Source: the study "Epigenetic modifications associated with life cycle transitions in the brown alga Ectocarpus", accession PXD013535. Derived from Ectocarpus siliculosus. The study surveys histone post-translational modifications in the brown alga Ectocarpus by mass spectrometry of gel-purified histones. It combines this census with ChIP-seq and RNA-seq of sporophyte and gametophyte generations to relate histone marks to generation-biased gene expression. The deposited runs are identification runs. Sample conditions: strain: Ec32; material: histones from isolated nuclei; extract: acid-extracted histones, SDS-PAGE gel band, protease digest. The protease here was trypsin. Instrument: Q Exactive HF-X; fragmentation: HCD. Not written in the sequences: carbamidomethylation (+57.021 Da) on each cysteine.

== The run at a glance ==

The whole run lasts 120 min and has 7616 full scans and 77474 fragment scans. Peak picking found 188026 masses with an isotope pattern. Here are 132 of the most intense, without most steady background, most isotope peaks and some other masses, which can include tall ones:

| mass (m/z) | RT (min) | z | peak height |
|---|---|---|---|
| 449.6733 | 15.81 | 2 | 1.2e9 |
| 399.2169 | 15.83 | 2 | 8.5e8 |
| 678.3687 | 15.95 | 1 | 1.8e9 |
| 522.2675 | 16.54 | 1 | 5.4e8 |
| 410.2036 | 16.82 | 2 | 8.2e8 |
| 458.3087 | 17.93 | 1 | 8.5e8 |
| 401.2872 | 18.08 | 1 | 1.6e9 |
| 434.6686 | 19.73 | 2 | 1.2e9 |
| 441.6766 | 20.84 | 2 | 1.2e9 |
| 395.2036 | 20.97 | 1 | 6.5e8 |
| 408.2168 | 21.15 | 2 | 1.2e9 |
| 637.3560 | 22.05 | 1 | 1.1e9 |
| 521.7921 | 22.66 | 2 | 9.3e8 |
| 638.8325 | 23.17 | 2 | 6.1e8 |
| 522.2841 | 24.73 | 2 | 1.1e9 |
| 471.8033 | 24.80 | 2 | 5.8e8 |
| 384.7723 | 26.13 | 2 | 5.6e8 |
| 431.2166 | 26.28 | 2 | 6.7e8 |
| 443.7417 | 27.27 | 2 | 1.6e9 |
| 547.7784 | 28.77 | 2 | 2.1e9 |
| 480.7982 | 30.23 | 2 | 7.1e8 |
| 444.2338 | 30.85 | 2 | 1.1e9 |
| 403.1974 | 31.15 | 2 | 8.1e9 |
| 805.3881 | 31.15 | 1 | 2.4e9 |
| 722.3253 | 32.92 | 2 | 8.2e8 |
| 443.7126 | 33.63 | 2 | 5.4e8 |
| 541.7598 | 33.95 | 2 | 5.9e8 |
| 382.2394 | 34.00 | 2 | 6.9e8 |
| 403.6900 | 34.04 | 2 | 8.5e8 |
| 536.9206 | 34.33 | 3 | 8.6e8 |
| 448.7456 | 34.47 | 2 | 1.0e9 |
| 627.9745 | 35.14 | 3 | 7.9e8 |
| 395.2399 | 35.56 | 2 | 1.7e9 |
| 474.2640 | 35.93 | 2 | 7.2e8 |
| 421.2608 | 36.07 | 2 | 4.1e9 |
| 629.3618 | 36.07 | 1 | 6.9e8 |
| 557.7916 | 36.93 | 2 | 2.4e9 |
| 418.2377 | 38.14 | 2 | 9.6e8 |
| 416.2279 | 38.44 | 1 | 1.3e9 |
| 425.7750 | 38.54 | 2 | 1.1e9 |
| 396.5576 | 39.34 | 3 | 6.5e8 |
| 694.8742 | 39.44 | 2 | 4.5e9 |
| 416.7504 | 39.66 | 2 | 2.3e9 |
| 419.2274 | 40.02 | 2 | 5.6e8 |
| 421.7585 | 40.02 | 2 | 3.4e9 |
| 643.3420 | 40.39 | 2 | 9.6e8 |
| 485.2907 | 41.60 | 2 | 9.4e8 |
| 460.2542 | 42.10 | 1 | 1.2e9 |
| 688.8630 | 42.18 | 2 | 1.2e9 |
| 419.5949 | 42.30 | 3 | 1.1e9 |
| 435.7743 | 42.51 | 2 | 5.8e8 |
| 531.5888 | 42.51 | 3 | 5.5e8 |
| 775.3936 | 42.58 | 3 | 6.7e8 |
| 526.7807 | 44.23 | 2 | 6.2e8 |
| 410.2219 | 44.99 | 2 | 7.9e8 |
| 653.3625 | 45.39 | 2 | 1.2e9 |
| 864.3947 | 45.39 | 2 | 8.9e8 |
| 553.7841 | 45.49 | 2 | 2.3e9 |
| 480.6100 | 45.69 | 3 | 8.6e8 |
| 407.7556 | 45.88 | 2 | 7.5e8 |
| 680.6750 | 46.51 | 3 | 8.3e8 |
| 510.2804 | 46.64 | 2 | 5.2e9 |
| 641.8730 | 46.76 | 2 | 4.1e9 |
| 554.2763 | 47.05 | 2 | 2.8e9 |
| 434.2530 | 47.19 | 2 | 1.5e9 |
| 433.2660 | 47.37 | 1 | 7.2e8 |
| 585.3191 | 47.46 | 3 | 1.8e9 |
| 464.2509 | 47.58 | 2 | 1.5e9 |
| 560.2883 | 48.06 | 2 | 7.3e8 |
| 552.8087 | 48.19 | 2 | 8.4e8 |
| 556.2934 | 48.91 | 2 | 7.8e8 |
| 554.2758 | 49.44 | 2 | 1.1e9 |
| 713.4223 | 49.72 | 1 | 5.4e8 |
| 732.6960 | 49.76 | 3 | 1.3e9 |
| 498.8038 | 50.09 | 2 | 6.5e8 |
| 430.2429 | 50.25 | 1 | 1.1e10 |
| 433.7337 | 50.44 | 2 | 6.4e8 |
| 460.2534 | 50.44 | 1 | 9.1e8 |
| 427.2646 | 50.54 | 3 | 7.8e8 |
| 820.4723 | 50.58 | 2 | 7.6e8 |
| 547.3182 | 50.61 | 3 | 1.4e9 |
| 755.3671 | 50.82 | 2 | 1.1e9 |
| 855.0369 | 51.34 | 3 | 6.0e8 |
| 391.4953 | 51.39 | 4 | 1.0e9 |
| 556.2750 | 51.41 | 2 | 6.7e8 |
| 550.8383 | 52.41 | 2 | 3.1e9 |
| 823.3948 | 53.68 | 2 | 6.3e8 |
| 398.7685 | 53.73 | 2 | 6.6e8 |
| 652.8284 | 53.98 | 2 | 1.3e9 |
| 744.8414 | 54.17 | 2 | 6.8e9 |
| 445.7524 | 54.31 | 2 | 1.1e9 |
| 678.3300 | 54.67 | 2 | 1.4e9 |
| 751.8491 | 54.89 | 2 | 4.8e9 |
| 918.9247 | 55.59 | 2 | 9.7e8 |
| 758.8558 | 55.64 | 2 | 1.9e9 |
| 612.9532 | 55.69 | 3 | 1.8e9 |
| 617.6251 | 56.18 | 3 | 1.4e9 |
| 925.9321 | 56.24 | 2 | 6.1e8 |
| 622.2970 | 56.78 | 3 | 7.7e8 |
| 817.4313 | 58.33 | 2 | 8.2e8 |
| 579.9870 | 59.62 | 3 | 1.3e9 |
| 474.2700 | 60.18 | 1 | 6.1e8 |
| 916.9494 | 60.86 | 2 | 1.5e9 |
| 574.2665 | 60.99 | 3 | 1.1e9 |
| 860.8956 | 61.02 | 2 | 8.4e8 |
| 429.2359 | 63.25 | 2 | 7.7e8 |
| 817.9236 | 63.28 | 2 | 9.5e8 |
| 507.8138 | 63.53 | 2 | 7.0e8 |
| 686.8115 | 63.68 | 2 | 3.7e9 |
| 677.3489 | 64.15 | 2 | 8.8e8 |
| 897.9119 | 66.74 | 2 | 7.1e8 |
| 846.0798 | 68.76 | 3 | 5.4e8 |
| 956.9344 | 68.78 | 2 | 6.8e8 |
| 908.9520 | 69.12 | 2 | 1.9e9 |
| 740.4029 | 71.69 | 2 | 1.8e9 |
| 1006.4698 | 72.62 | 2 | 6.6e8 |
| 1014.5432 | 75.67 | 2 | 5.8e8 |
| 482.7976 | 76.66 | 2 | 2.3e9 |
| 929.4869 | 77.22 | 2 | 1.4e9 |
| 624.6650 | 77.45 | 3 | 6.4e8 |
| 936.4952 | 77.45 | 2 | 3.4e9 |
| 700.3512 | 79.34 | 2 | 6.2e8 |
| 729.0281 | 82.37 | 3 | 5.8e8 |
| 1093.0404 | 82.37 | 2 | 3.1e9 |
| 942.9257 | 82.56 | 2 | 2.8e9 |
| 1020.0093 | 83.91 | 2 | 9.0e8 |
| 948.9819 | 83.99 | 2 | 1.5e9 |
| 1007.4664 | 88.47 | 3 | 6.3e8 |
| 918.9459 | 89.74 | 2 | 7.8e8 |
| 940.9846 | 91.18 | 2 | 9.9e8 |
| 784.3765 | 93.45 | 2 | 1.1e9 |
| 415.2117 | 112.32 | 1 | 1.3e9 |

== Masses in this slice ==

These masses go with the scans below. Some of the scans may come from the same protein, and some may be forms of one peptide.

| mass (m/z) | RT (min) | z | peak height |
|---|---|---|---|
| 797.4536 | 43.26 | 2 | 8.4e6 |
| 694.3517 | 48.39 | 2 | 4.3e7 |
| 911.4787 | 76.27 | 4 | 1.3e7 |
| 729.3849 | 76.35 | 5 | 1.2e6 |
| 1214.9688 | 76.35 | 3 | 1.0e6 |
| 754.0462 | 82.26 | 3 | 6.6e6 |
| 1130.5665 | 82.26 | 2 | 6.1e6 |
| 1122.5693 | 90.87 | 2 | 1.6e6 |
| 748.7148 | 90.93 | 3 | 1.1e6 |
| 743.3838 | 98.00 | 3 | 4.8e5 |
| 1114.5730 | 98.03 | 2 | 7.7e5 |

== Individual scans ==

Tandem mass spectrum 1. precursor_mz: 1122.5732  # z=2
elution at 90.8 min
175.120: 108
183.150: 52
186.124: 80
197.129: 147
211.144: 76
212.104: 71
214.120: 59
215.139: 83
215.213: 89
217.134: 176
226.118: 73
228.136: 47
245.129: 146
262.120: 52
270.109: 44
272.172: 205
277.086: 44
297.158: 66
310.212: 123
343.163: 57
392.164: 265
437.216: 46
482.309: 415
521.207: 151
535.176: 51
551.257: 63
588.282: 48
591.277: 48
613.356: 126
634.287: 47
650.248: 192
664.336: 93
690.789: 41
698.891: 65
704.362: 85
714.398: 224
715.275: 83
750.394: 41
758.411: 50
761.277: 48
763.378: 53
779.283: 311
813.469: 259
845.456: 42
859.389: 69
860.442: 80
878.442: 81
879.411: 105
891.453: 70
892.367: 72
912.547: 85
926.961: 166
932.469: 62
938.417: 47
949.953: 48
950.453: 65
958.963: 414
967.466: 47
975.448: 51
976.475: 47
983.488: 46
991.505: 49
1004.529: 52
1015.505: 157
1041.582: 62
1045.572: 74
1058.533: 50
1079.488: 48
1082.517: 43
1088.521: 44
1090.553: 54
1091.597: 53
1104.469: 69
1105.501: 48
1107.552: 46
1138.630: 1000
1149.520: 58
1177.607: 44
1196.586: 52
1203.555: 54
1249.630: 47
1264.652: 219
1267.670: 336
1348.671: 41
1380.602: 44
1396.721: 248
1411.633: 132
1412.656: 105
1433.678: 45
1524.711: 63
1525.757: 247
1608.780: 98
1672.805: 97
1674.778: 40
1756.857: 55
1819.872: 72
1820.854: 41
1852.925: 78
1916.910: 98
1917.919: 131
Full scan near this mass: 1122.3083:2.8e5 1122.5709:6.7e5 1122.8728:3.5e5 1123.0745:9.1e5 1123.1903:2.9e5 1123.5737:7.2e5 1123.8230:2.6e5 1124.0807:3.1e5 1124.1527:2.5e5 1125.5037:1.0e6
Assignments: 175.120 is y1 +R, 272.172 is y2 +P, 482.309 is y4 +PI, 613.356 is y5 +M, 714.398 is y6 +T, 813.469 is y7 +V, 912.547 is y8 +V, 1041.582 is y9 +E, 1138.630 is y10 +P, 1267.670 is y11 +E, 1396.721 is y12 +E, 1525.757 is y13 +E, 763.378 is y13++, 1672.805 is y14 +M(ox), 1819.872 is y15 +F, 1916.910 is y16 +P, 958.963 is y16++, 1015.505 is y17++ +L, 215.139 is b2 +IT, 1203.555 is b10, 1852.925 is y16-CH4SO, 926.961 is y16-CH4SO++, 949.953 is y16-H2O++, 950.453 is y16-NH3++, 197.129 is b2-H2O, 310.212 is b3-H2O, 183.150 is int(LP-CO), 211.144 is int(LP), 217.134 is int(PF-CO), 245.129 is int(PF), 277.086 is int(M(ox)E), 392.164 is int(PFM(ox)), 521.207 is int(PFM(ox)E), 535.176 is int(M(ox)EEE), 650.248 is int(PFM(ox)EE), 1917.919 is y16 M+1
Best match: ITLPFM(ox)EEEPEVVTMPIPR
Certainty: high
From: Alb3 homolog, thylakoidal inner membrane insertase (Alb3, D8LUC7)

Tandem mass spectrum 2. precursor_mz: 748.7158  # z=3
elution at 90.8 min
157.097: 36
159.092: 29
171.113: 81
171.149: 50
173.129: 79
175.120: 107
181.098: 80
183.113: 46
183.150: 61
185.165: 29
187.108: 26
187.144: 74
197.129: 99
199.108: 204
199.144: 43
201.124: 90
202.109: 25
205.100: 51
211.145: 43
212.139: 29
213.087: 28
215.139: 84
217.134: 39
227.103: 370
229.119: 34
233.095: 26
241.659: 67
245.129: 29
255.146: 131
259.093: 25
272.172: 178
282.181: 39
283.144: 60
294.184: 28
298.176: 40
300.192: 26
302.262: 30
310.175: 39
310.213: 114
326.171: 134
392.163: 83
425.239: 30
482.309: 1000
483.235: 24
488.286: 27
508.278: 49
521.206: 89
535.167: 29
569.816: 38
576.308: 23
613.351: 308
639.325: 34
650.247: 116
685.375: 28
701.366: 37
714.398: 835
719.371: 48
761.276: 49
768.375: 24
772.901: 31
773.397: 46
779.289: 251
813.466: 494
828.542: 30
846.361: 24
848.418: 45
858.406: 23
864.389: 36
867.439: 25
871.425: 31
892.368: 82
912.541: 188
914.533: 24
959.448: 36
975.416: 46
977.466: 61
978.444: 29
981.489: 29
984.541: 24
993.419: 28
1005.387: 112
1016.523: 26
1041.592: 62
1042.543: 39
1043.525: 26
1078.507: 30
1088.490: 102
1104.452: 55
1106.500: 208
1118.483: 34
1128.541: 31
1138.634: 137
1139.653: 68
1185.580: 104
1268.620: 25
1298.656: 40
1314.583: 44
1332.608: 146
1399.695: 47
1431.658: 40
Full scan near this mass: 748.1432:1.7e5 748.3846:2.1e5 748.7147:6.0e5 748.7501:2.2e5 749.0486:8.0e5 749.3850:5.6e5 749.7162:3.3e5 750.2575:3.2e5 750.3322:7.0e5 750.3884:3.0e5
The same neutral mass as scan 1, at another charge and at about the same time. Recurring here: scan 1's y2, y4, y5, y6, y7, y8, y9 and y10.
Assignments: 175.120 is y1 +R, 272.172 is y2 +P, 482.309 is y4 +PI, 241.659 is y4++, 613.351 is y5 +M, 714.398 is y6 +T, 813.466 is y7 +V, 912.541 is y8 +V, 1041.592 is y9 +E, 1138.634 is y10 +P, 569.816 is y10++, 215.139 is b2 +IT, 719.371 is b6, 848.418 is b7 +E, 977.466 is b8 +E, 1106.500 is b9 +E, 1332.608 is b11 +PE, 1431.658 is b12 +V, 255.146 is y2-NH3, 197.129 is b2-H2O, 310.213 is b3-H2O, 701.366 is b6-H2O, 959.448 is b8-H2O, 1088.490 is b9-H2O, 1314.583 is b11-H2O, 187.144 is a2, 1078.507 is a9, 171.149 is int(VV-CO), 173.129 is int(VT-CO), 183.113 is int(VT-H2O), 183.150 is int(LP-CO), 199.108 is int(EP-CO), 199.144 is int(VV), 201.124 is int(VT), 205.100 is int(TM-CO), 211.145 is int(LP), 217.134 is int(PF-CO), 227.103 is int(EP), 229.119 is int(EV), 233.095 is int(TM), 245.129 is int(PF), 259.093 is int(EE), 282.181 is int(VVT-H2O), 300.192 is int(VVT), 326.171 is int(PEV), 392.163 is int(PFM(ox)), 425.239 is int(PEVV), 521.206 is int(PFM(ox)E), 650.247 is int(PFM(ox)EE), 779.289 is int(PFM(ox)EEE)
Best match: ITLPFM(ox)EEEPEVVTMPIPR
Certainty: high
From: Alb3 homolog, thylakoidal inner membrane insertase (Alb3, D8LUC7)

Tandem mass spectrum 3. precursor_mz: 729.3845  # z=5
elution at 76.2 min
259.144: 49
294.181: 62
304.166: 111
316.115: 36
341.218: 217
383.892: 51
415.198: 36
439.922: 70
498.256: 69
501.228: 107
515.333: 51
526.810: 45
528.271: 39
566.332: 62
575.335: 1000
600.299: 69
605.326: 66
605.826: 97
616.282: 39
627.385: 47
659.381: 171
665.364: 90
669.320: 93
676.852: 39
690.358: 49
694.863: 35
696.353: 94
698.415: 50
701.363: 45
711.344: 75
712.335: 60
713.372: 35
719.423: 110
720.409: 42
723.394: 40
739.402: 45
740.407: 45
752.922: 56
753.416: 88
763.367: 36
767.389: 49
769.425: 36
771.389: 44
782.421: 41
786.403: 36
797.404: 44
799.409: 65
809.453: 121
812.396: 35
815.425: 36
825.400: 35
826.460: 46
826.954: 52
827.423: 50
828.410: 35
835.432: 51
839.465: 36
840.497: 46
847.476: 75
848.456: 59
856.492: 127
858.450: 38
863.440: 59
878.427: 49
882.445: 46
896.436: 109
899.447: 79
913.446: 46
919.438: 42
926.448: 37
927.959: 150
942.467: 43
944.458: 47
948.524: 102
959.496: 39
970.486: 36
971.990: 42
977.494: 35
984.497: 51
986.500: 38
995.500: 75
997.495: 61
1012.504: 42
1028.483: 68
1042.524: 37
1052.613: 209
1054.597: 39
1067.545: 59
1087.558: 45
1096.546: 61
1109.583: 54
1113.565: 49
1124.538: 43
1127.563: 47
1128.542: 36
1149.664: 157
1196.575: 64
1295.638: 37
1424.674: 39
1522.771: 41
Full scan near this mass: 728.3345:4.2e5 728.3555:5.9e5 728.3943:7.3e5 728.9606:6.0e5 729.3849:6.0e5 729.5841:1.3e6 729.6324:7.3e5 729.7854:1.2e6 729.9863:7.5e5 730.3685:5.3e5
Assignments: 341.218 is y3 +PPK, 627.385 is y6 +SAK, 698.415 is y7 +A, 856.492 is y9 +SA, 1052.613 is y11 +PV, 526.810 is y11++, 1149.664 is y12 +P, 575.335 is y12++, 383.892 is y12+++, 659.381 is y14++ +PA, 439.922 is y14+++, 720.409 is y22+++, 739.402 is y23+++ +G, 782.421 is y24+++ +E, 815.425 is y25+++ +V, 858.450 is y26+++ +E, 1522.771 is y31++, 304.166 is b3 +GFV, 771.389 is b8, 977.494 is b19++, 839.465 is y9-NH3, 566.332 is y12-H2O++, 294.181 is int(PPV), 316.115 is int(DAE), 498.256 is int(PATLD)
Best match: GFVPTPATLDAEVEGEIVKEDGAPAPPVSAASAKPPK
Certainty: fairly high
From: Alb3 homolog, thylakoidal inner membrane insertase (Alb3, D8LUC7)

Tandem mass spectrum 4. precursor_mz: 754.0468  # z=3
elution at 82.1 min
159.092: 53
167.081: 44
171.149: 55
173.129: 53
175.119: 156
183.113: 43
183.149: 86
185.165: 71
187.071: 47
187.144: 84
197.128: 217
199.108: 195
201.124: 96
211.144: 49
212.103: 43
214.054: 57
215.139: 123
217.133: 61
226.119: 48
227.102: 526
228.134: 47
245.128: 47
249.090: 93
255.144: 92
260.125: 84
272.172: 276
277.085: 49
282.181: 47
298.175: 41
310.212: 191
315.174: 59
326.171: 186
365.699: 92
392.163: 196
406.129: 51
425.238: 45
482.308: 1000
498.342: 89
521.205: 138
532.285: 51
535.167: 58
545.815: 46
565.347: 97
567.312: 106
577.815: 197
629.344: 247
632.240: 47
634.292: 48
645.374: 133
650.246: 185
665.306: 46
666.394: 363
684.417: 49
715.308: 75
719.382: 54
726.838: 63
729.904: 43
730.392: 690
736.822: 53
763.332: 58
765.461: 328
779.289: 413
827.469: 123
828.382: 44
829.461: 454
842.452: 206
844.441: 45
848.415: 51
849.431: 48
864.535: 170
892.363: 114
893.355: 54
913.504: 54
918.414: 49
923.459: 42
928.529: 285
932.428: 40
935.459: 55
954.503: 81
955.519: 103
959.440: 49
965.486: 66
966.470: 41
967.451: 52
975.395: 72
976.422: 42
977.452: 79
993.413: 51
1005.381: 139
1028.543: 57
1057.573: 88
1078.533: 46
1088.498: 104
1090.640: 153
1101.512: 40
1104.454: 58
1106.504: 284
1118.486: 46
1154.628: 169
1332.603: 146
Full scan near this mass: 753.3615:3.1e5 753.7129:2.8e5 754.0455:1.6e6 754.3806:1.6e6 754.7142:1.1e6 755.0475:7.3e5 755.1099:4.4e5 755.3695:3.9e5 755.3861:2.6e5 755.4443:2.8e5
Relative to scan 1, this peptide measures about 15.99 Da heavier. Shared peaks include that scan's b2, y1, y2 and y4. Shifted by that mass: scan 1's y5 to 629.344, y6 to 730.392, y7 to 829.461, y8 to 928.529, y9 to 1057.573.
Assignments: 175.119 is y1 +R, 272.172 is y2 +P, 482.308 is y4 +PI, 629.344 is y5 +M(ox), 315.174 is y5++, 730.392 is y6 +T, 365.699 is y6++, 829.461 is y7 +V, 928.529 is y8 +V, 1057.573 is y9 +E, 1154.628 is y10 +P, 577.815 is y10++, 215.139 is b2 +IT, 719.382 is b6, 848.415 is b7 +E, 977.452 is b8 +E, 1106.504 is b9 +E, 1332.603 is b11 +PE, 255.144 is y2-NH3, 565.347 is y5-CH4SO, 666.394 is y6-CH4SO, 765.461 is y7-CH4SO, 864.535 is y8-CH4SO, 545.815 is y10-CH4SO++, 197.128 is b2-H2O, 310.212 is b3-H2O, 1088.498 is b9-H2O, 187.144 is a2, 173.129 is int(VT-CO), 183.113 is int(VT-H2O), 183.149 is int(LP-CO), 199.108 is int(EP-CO), 201.124 is int(VT), 211.144 is int(LP), 217.133 is int(PF-CO), 227.102 is int(EP), 245.128 is int(PF), 249.090 is int(TM(ox)), 277.085 is int(M(ox)E), 326.171 is int(PEV), 392.163 is int(PFM(ox)), 406.129 is int(M(ox)EE), 425.238 is int(PEVV), 521.205 is int(PFM(ox)E), 535.167 is int(M(ox)EEE), 650.246 is int(PFM(ox)EE), 779.289 is int(PFM(ox)EEE)
Best match: ITLPFM(ox)EEEPEVVTM(ox)PIPR
Certainty: high
From: Alb3 homolog, thylakoidal inner membrane insertase (Alb3, D8LUC7)

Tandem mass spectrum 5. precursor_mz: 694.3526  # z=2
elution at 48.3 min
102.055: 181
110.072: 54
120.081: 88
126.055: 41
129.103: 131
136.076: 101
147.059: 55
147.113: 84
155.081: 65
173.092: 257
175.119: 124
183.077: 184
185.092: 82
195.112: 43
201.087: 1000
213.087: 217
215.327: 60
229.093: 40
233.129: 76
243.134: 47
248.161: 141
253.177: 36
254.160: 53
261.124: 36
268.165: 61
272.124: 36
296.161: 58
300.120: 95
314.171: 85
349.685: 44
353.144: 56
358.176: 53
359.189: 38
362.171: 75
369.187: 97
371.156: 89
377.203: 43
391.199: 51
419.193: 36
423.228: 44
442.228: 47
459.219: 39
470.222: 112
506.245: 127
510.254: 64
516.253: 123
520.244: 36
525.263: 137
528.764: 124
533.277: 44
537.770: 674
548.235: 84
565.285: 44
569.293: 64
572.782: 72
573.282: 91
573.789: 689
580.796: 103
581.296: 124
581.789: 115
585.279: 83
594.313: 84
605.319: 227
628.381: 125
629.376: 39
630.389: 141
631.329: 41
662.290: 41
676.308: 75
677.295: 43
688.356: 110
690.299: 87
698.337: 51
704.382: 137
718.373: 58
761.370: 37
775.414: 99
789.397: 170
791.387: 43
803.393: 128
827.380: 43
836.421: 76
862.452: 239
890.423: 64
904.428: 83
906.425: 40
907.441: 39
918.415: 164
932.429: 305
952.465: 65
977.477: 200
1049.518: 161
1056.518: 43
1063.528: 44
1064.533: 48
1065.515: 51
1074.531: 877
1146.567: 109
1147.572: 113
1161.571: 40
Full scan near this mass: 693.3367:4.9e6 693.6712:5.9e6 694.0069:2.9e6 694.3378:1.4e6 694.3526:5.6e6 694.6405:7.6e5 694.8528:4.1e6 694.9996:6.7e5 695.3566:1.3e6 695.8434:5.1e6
Assignments: 147.113 is y1 +K, 248.161 is y2 +T, 377.203 is y3 +E, 506.245 is y4 +E, 605.319 is y5 +V, 704.382 is y6 +V, 775.414 is y7 +A, 862.452 is y8 +S, 977.477 is y9 +D, 1074.531 is y10 +P, 537.770 is y10++, 594.313 is y11++ +L, 201.087 is b2 +EA, 314.171 is b3 +L, 129.103 is y1-H2O, 359.189 is y3-H2O, 1056.518 is y10-H2O, 528.764 is y10-H2O++, 183.077 is b2-H2O, 296.161 is b3-H2O, 102.055 is a1, 173.092 is a2, 185.092 is int(PD-CO), 213.087 is int(PD), 300.120 is int(PDS), 371.156 is int(PDSA), 470.222 is int(PDSAV), 569.293 is int(PDSAVV)
Best match: EALPDSAVVEETK
Certainty: high
From: Alb3 homolog, thylakoidal inner membrane insertase (Alb3, D8LUC7)

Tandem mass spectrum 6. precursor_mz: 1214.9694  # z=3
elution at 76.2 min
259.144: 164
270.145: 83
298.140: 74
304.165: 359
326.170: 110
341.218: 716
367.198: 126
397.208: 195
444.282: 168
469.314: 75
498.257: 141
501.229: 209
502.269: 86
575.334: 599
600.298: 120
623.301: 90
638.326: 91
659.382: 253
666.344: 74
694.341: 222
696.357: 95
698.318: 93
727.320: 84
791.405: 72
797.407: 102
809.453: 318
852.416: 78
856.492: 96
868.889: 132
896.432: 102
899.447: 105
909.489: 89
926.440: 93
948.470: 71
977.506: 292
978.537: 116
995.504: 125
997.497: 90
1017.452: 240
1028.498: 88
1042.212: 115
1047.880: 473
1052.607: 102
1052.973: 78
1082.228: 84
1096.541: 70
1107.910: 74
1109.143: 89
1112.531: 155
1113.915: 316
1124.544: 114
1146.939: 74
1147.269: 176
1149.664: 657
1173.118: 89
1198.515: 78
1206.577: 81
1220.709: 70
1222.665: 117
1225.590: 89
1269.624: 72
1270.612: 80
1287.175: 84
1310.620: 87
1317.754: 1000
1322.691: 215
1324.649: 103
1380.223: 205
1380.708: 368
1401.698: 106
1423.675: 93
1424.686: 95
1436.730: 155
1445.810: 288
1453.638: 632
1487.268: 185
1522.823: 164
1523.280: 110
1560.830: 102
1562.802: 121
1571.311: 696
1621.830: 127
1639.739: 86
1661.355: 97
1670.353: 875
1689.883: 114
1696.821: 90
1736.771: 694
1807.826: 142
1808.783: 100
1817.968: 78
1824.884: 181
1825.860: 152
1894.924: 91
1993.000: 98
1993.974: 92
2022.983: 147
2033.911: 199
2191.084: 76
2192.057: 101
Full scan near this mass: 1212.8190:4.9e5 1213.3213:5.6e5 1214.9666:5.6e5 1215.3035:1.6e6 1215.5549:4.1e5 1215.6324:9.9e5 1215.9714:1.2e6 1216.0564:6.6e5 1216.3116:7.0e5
The same neutral mass as scan 3, at another charge and at about the same time. The peaks in common include scan 3's b3, b19++, y3, y9, y11, y12, y12++ and y14++.
Assignments: 341.218 is y3 +PPK, 469.314 is y4 +K, 856.492 is y9, 1052.607 is y11 +PV, 1149.664 is y12 +P, 575.334 is y12++, 1220.709 is y13 +A, 1317.754 is y14 +P, 659.382 is y14++, 1445.810 is y16 +GA, 1560.830 is y17 +D, 1689.883 is y18 +E, 1817.968 is y19 +K, 909.489 is y19++, 1173.118 is y24++, 1222.665 is y25++ +V, 1287.175 is y26++ +E, 1322.691 is y27++ +A, 1380.223 is y28++ +D, 1436.730 is y29++ +L, 1487.268 is y30++ +T, 1571.311 is y32++ +PA, 1621.830 is y33++ +T, 1670.353 is y34++ +P, 1113.915 is y34+++, 1146.939 is y35+++ +V, 304.165 is b3 +GFV, 502.269 is b5 +PT, 977.506 is b19++, 1562.802 is y32-NH3++, 1661.355 is y34-H2O++, 270.145 is int(TPA), 367.198 is int(PTPA), 498.257 is int(PATLD), 1147.269 is y35+++ M+1
Best match: GFVPTPATLDAEVEGEIVKEDGAPAPPVSAASAKPPK
Certainty: high
From: Alb3 homolog, thylakoidal inner membrane insertase (Alb3, D8LUC7)

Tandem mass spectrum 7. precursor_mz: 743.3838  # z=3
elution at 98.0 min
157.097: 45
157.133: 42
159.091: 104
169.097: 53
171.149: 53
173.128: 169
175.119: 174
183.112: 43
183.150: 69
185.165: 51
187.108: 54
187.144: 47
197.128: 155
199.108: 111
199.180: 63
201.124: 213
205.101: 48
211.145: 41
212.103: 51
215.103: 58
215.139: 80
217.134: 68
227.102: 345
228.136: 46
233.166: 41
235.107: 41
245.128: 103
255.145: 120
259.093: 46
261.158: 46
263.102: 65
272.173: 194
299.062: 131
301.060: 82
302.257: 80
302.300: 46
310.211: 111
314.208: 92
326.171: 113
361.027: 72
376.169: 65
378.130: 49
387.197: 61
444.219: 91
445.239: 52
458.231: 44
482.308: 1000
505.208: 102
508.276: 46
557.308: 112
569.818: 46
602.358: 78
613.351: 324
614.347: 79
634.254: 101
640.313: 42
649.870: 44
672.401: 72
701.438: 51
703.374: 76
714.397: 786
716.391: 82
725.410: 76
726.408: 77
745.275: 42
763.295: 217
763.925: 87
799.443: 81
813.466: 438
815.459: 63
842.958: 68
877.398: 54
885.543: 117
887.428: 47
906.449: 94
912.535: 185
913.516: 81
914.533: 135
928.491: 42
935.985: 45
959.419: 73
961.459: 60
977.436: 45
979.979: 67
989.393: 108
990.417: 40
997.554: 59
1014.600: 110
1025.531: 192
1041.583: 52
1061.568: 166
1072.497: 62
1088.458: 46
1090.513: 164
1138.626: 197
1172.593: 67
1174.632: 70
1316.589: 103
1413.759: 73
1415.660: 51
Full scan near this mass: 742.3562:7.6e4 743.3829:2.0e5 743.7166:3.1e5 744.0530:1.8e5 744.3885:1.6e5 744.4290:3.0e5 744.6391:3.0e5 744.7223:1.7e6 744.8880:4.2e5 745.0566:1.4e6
Relative to scan 2, the neutral mass is about 16.00 Da lighter. Shared peaks include scan 2's y4, y5, y6, y7, y8, y9, y10 and y10++. Shifted by that mass: that scan's b8 to 961.459, b9 to 1090.513, b12 to 1415.660.
Assignments: 175.119 is y1 +R, 272.173 is y2 +P, 482.308 is y4 +PI, 613.351 is y5 +M, 714.397 is y6 +T, 813.466 is y7 +V, 912.535 is y8 +V, 1041.583 is y9 +E, 1138.626 is y10 +P, 569.818 is y10++, 215.139 is b2 +IT, 961.459 is b8, 1090.513 is b9 +E, 1415.660 is b12 +PEV, 255.145 is y2-NH3, 197.128 is b2-H2O, 310.211 is b3-H2O, 1072.497 is b9-H2O, 187.144 is a2, 173.128 is int(VT-CO), 183.112 is int(VT-H2O), 183.150 is int(LP-CO), 199.108 is int(EP-CO), 201.124 is int(VT), 211.145 is int(LP), 217.134 is int(PF-CO), 227.102 is int(EP), 245.128 is int(PF), 259.093 is int(EE), 326.171 is int(PEV), 376.169 is int(PFM), 505.208 is int(PFME), 634.254 is int(PFMEE), 763.295 is int(PFMEEE)
Best match: ITLPFMEEEPEVVTMPIPR
Certainty: high
From: Alb3 homolog, thylakoidal inner membrane insertase (Alb3, D8LUC7)

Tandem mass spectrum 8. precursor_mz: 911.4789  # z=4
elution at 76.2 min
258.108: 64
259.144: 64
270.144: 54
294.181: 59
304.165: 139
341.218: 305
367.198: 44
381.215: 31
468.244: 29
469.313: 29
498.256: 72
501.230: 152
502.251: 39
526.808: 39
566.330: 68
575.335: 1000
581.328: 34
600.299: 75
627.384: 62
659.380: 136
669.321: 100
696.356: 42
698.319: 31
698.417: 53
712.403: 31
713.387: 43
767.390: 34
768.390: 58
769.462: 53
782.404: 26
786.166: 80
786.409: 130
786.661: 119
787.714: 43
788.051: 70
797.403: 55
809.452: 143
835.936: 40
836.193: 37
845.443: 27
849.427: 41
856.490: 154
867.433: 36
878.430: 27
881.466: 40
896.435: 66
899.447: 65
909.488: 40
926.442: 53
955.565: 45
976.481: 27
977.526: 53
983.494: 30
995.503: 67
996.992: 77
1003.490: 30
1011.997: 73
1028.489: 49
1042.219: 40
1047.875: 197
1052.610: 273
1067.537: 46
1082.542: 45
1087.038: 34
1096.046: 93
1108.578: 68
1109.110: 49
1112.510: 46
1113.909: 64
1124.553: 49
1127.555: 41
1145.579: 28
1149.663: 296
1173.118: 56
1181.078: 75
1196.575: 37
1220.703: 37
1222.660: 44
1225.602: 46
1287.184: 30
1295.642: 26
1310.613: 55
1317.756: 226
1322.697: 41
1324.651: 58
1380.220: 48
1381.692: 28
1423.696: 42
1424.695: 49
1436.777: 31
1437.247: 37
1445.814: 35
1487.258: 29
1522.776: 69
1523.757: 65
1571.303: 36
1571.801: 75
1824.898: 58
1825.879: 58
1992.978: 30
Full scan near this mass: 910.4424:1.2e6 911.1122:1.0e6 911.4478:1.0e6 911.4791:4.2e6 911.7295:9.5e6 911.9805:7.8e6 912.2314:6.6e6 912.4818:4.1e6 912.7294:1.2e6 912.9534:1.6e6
Same neutral mass as scan 6, in a different charge state and at about the same time. The peaks in common include that scan's y24++, y25++, y26++, y27++, y28++, y30++, y32++ and y34+++.
Assignments: 341.218 is y3 +PPK, 469.313 is y4 +K, 627.384 is y6 +SA, 698.417 is y7 +A, 769.462 is y8 +A, 856.490 is y9 +S, 955.565 is y10 +V, 1052.610 is y11 +P, 526.808 is y11++, 1149.663 is y12 +P, 575.335 is y12++, 1220.703 is y13 +A, 1317.756 is y14 +P, 659.380 is y14++, 1445.814 is y16 +GA, 845.443 is y18++ +ED, 909.488 is y19++ +K, 1108.578 is y23++, 1173.118 is y24++ +E, 782.404 is y24+++, 1222.660 is y25++ +V, 1287.184 is y26++ +E, 1322.697 is y27++ +A, 1380.220 is y28++ +D, 1436.777 is y29++ +L, 1487.258 is y30++ +T, 1522.776 is y31++ +A, 1571.303 is y32++ +P, 1047.875 is y32+++, 1113.909 is y34+++ +PT, 304.165 is b3 +GFV, 977.526 is b19++, 566.330 is y12-H2O++, 270.144 is int(TPA), 294.181 is int(PPV), 367.198 is int(PTPA), 381.215 is int(PPVS), 468.244 is int(PTPAT), 498.256 is int(PATLD), 581.328 is int(PTPATL), 1571.801 is y32++ M+1
Best match: GFVPTPATLDAEVEGEIVKEDGAPAPPVSAASAKPPK
Certainty: high
From: Alb3 homolog, thylakoidal inner membrane insertase (Alb3, D8LUC7)

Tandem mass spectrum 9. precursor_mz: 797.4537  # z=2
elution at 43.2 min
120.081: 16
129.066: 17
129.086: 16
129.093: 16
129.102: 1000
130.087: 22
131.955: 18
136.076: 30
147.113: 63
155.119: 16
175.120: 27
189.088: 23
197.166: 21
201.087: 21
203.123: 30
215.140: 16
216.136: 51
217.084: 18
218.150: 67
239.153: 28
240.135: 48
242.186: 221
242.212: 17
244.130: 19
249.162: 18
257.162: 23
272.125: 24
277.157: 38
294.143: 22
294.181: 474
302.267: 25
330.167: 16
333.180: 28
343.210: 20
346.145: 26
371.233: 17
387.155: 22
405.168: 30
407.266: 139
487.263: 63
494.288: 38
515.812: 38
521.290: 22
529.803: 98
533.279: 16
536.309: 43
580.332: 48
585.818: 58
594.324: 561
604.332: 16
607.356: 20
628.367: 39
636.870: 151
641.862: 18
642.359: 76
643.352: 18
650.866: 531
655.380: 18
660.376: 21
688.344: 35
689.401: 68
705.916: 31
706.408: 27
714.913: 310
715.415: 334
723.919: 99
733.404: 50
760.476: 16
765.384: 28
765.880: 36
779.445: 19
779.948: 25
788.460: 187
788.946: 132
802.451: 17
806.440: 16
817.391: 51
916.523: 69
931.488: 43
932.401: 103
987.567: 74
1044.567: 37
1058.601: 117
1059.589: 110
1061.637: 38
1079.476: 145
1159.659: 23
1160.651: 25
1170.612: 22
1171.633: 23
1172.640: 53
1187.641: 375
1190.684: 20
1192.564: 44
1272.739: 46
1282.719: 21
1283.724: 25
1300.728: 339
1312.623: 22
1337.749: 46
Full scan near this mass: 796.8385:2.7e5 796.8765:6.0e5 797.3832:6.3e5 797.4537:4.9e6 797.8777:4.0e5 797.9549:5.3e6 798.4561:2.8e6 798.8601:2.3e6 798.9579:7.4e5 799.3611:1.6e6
Assignments: none
Best match: no reliable match

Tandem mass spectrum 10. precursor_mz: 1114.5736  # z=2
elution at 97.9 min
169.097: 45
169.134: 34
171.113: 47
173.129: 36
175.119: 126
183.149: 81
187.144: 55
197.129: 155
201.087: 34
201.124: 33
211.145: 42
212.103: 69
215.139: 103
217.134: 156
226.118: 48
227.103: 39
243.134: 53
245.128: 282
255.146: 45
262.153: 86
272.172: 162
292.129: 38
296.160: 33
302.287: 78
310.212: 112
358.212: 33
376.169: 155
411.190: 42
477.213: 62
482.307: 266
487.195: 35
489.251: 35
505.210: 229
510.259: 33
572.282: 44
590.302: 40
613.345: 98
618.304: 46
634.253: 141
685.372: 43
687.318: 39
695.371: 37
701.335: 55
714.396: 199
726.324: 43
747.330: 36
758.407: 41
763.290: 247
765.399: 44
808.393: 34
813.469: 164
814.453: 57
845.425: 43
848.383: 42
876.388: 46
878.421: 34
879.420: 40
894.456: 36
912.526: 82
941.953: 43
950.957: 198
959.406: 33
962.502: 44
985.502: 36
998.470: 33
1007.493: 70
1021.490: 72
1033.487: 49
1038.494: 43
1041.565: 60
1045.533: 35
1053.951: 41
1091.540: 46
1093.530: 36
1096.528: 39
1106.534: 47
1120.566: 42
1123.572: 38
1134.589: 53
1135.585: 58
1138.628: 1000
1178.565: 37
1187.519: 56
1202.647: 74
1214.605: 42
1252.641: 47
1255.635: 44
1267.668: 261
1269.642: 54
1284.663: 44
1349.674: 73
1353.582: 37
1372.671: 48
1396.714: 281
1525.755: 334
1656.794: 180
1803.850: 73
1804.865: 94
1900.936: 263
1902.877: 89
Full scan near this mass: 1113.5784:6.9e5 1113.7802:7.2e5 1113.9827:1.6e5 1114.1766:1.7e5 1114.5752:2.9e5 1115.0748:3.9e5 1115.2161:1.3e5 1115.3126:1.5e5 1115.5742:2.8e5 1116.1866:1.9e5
The same neutral mass as scan 7, in a different charge state and at about the same time. Recurring here: scan 7's y2, y4, y5, y6, y7, y8, y9 and y10.
Assignments: 175.119 is y1 +R, 272.172 is y2 +P, 482.307 is y4 +PI, 613.345 is y5 +M, 714.396 is y6 +T, 813.469 is y7 +V, 912.526 is y8 +V, 1041.565 is y9 +E, 1138.628 is y10 +P, 1267.668 is y11 +E, 1396.714 is y12 +E, 1525.755 is y13 +E, 1656.794 is y14 +M, 1803.850 is y15 +F, 1900.936 is y16 +P, 950.957 is y16++, 1007.493 is y17++ +L, 215.139 is b2 +IT, 255.146 is y2-NH3, 941.953 is y16-H2O++, 197.129 is b2-H2O, 310.212 is b3-H2O, 685.372 is b6-H2O, 187.144 is a2, 173.129 is int(VT-CO), 183.149 is int(LP-CO), 201.124 is int(VT), 211.145 is int(LP), 217.134 is int(PF-CO), 227.103 is int(EP), 245.128 is int(PF), 358.212 is int(LPF), 376.169 is int(PFM), 489.251 is int(LPFM), 505.210 is int(PFME), 634.253 is int(PFMEE), 763.290 is int(PFMEEE), 1804.865 is y15 M+1
Best match: ITLPFMEEEPEVVTMPIPR
Certainty: high
From: Alb3 homolog, thylakoidal inner membrane insertase (Alb3, D8LUC7)

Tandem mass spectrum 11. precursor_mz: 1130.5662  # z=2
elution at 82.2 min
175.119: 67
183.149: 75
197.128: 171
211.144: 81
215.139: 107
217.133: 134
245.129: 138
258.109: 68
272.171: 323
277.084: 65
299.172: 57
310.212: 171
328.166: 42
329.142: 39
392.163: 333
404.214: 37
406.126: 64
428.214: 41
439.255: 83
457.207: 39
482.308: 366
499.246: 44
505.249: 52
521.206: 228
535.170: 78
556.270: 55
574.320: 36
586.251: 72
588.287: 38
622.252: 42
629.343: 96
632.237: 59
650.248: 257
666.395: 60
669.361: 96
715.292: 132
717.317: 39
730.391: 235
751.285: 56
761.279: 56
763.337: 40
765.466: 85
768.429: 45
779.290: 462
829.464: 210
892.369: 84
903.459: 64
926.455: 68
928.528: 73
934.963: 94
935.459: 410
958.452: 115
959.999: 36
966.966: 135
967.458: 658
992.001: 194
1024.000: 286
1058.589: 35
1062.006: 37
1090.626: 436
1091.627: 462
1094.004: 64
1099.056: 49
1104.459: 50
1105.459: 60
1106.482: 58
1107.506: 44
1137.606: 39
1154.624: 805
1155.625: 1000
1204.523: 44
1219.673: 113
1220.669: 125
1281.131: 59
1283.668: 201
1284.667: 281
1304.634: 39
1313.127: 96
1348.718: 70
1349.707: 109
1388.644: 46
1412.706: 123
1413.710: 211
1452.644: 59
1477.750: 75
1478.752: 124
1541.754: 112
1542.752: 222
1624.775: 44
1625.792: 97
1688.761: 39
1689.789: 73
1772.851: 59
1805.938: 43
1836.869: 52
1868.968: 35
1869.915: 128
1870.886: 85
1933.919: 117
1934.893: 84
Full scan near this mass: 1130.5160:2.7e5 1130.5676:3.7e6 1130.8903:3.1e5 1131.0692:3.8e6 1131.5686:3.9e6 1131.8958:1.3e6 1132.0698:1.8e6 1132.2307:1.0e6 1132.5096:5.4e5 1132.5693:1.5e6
Same neutral mass as scan 4, at another charge and at about the same time. Recurring here: scan 4's y1, y2, y4, y5, y6, y7, y8 and y10.
Assignments: 175.119 is y1 +R, 272.171 is y2 +P, 482.308 is y4 +PI, 629.343 is y5 +M(ox), 730.391 is y6 +T, 829.464 is y7 +V, 928.528 is y8 +V, 1154.624 is y10 +PE, 1283.668 is y11 +E, 1412.706 is y12 +E, 1541.754 is y13 +E, 215.139 is b2 +IT, 666.395 is y6-CH4SO, 765.466 is y7-CH4SO, 1090.626 is y10-CH4SO, 1137.606 is y10-NH3, 1219.673 is y11-CH4SO, 1348.718 is y12-CH4SO, 1477.750 is y13-CH4SO, 958.452 is y16-NH3++, 197.128 is b2-H2O, 310.212 is b3-H2O, 392.163 is int(PFM(ox)), 406.126 is int(M(ox)EE), 505.249 is int(LPFM(ox)), 521.206 is int(PFM(ox)E), 535.170 is int(M(ox)EEE), 650.248 is int(PFM(ox)EE), 779.290 is int(PFM(ox)EEE), 1091.627 is y10-CH4SO M+1, 1155.625 is y10 M+1, 1220.669 is y11-CH4SO M+1, 1284.667 is y11 M+1, 1413.710 is y12 M+1, 1478.752 is y13-CH4SO M+1
Best match: ITLPFM(ox)EEEPEVVTM(ox)PIPR
Certainty: high
From: Alb3 homolog, thylakoidal inner membrane insertase (Alb3, D8LUC7)
Probably mixed in: AVQEAGLVPIVEPEILMDGDHNM(ox)ATTAAVQEK/3 at m/z 1131.56, with 299.172 is b3, 404.214 is y3, 428.214 is b4, 556.270 is b6, 574.320 is y5, 669.361 is b7, 768.429 is b8

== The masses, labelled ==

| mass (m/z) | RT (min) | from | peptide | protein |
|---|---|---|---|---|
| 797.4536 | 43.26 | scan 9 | no label | - |
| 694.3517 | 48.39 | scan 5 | EALPDSAVVEETK | Alb3 |
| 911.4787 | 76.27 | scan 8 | GFVPTPATLDAEVEGEIVKEDGAPAPPVSAASAKPPK | Alb3 |
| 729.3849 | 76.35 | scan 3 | GFVPTPATLDAEVEGEIVKEDGAPAPPVSAASAKPPK | Alb3 |
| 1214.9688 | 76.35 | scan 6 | GFVPTPATLDAEVEGEIVKEDGAPAPPVSAASAKPPK | Alb3 |
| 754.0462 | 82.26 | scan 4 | ITLPFM(ox)EEEPEVVTM(ox)PIPR | Alb3 |
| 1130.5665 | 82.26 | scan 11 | ITLPFM(ox)EEEPEVVTM(ox)PIPR | Alb3 |
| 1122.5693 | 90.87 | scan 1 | ITLPFM(ox)EEEPEVVTMPIPR | Alb3 |
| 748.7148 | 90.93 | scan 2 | ITLPFM(ox)EEEPEVVTMPIPR | Alb3 |
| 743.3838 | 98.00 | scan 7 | ITLPFMEEEPEVVTMPIPR | Alb3 |
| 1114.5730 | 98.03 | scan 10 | ITLPFMEEEPEVVTMPIPR | Alb3 |

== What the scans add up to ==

- Scans 1, 2, 3, 4, 5, 6, 7, 8, 10 and 11: 3 peptides of Alb3 homolog, thylakoidal inner membrane insertase (Alb3, D8LUC7). These scans cover residues 368-436 of its 449 residues.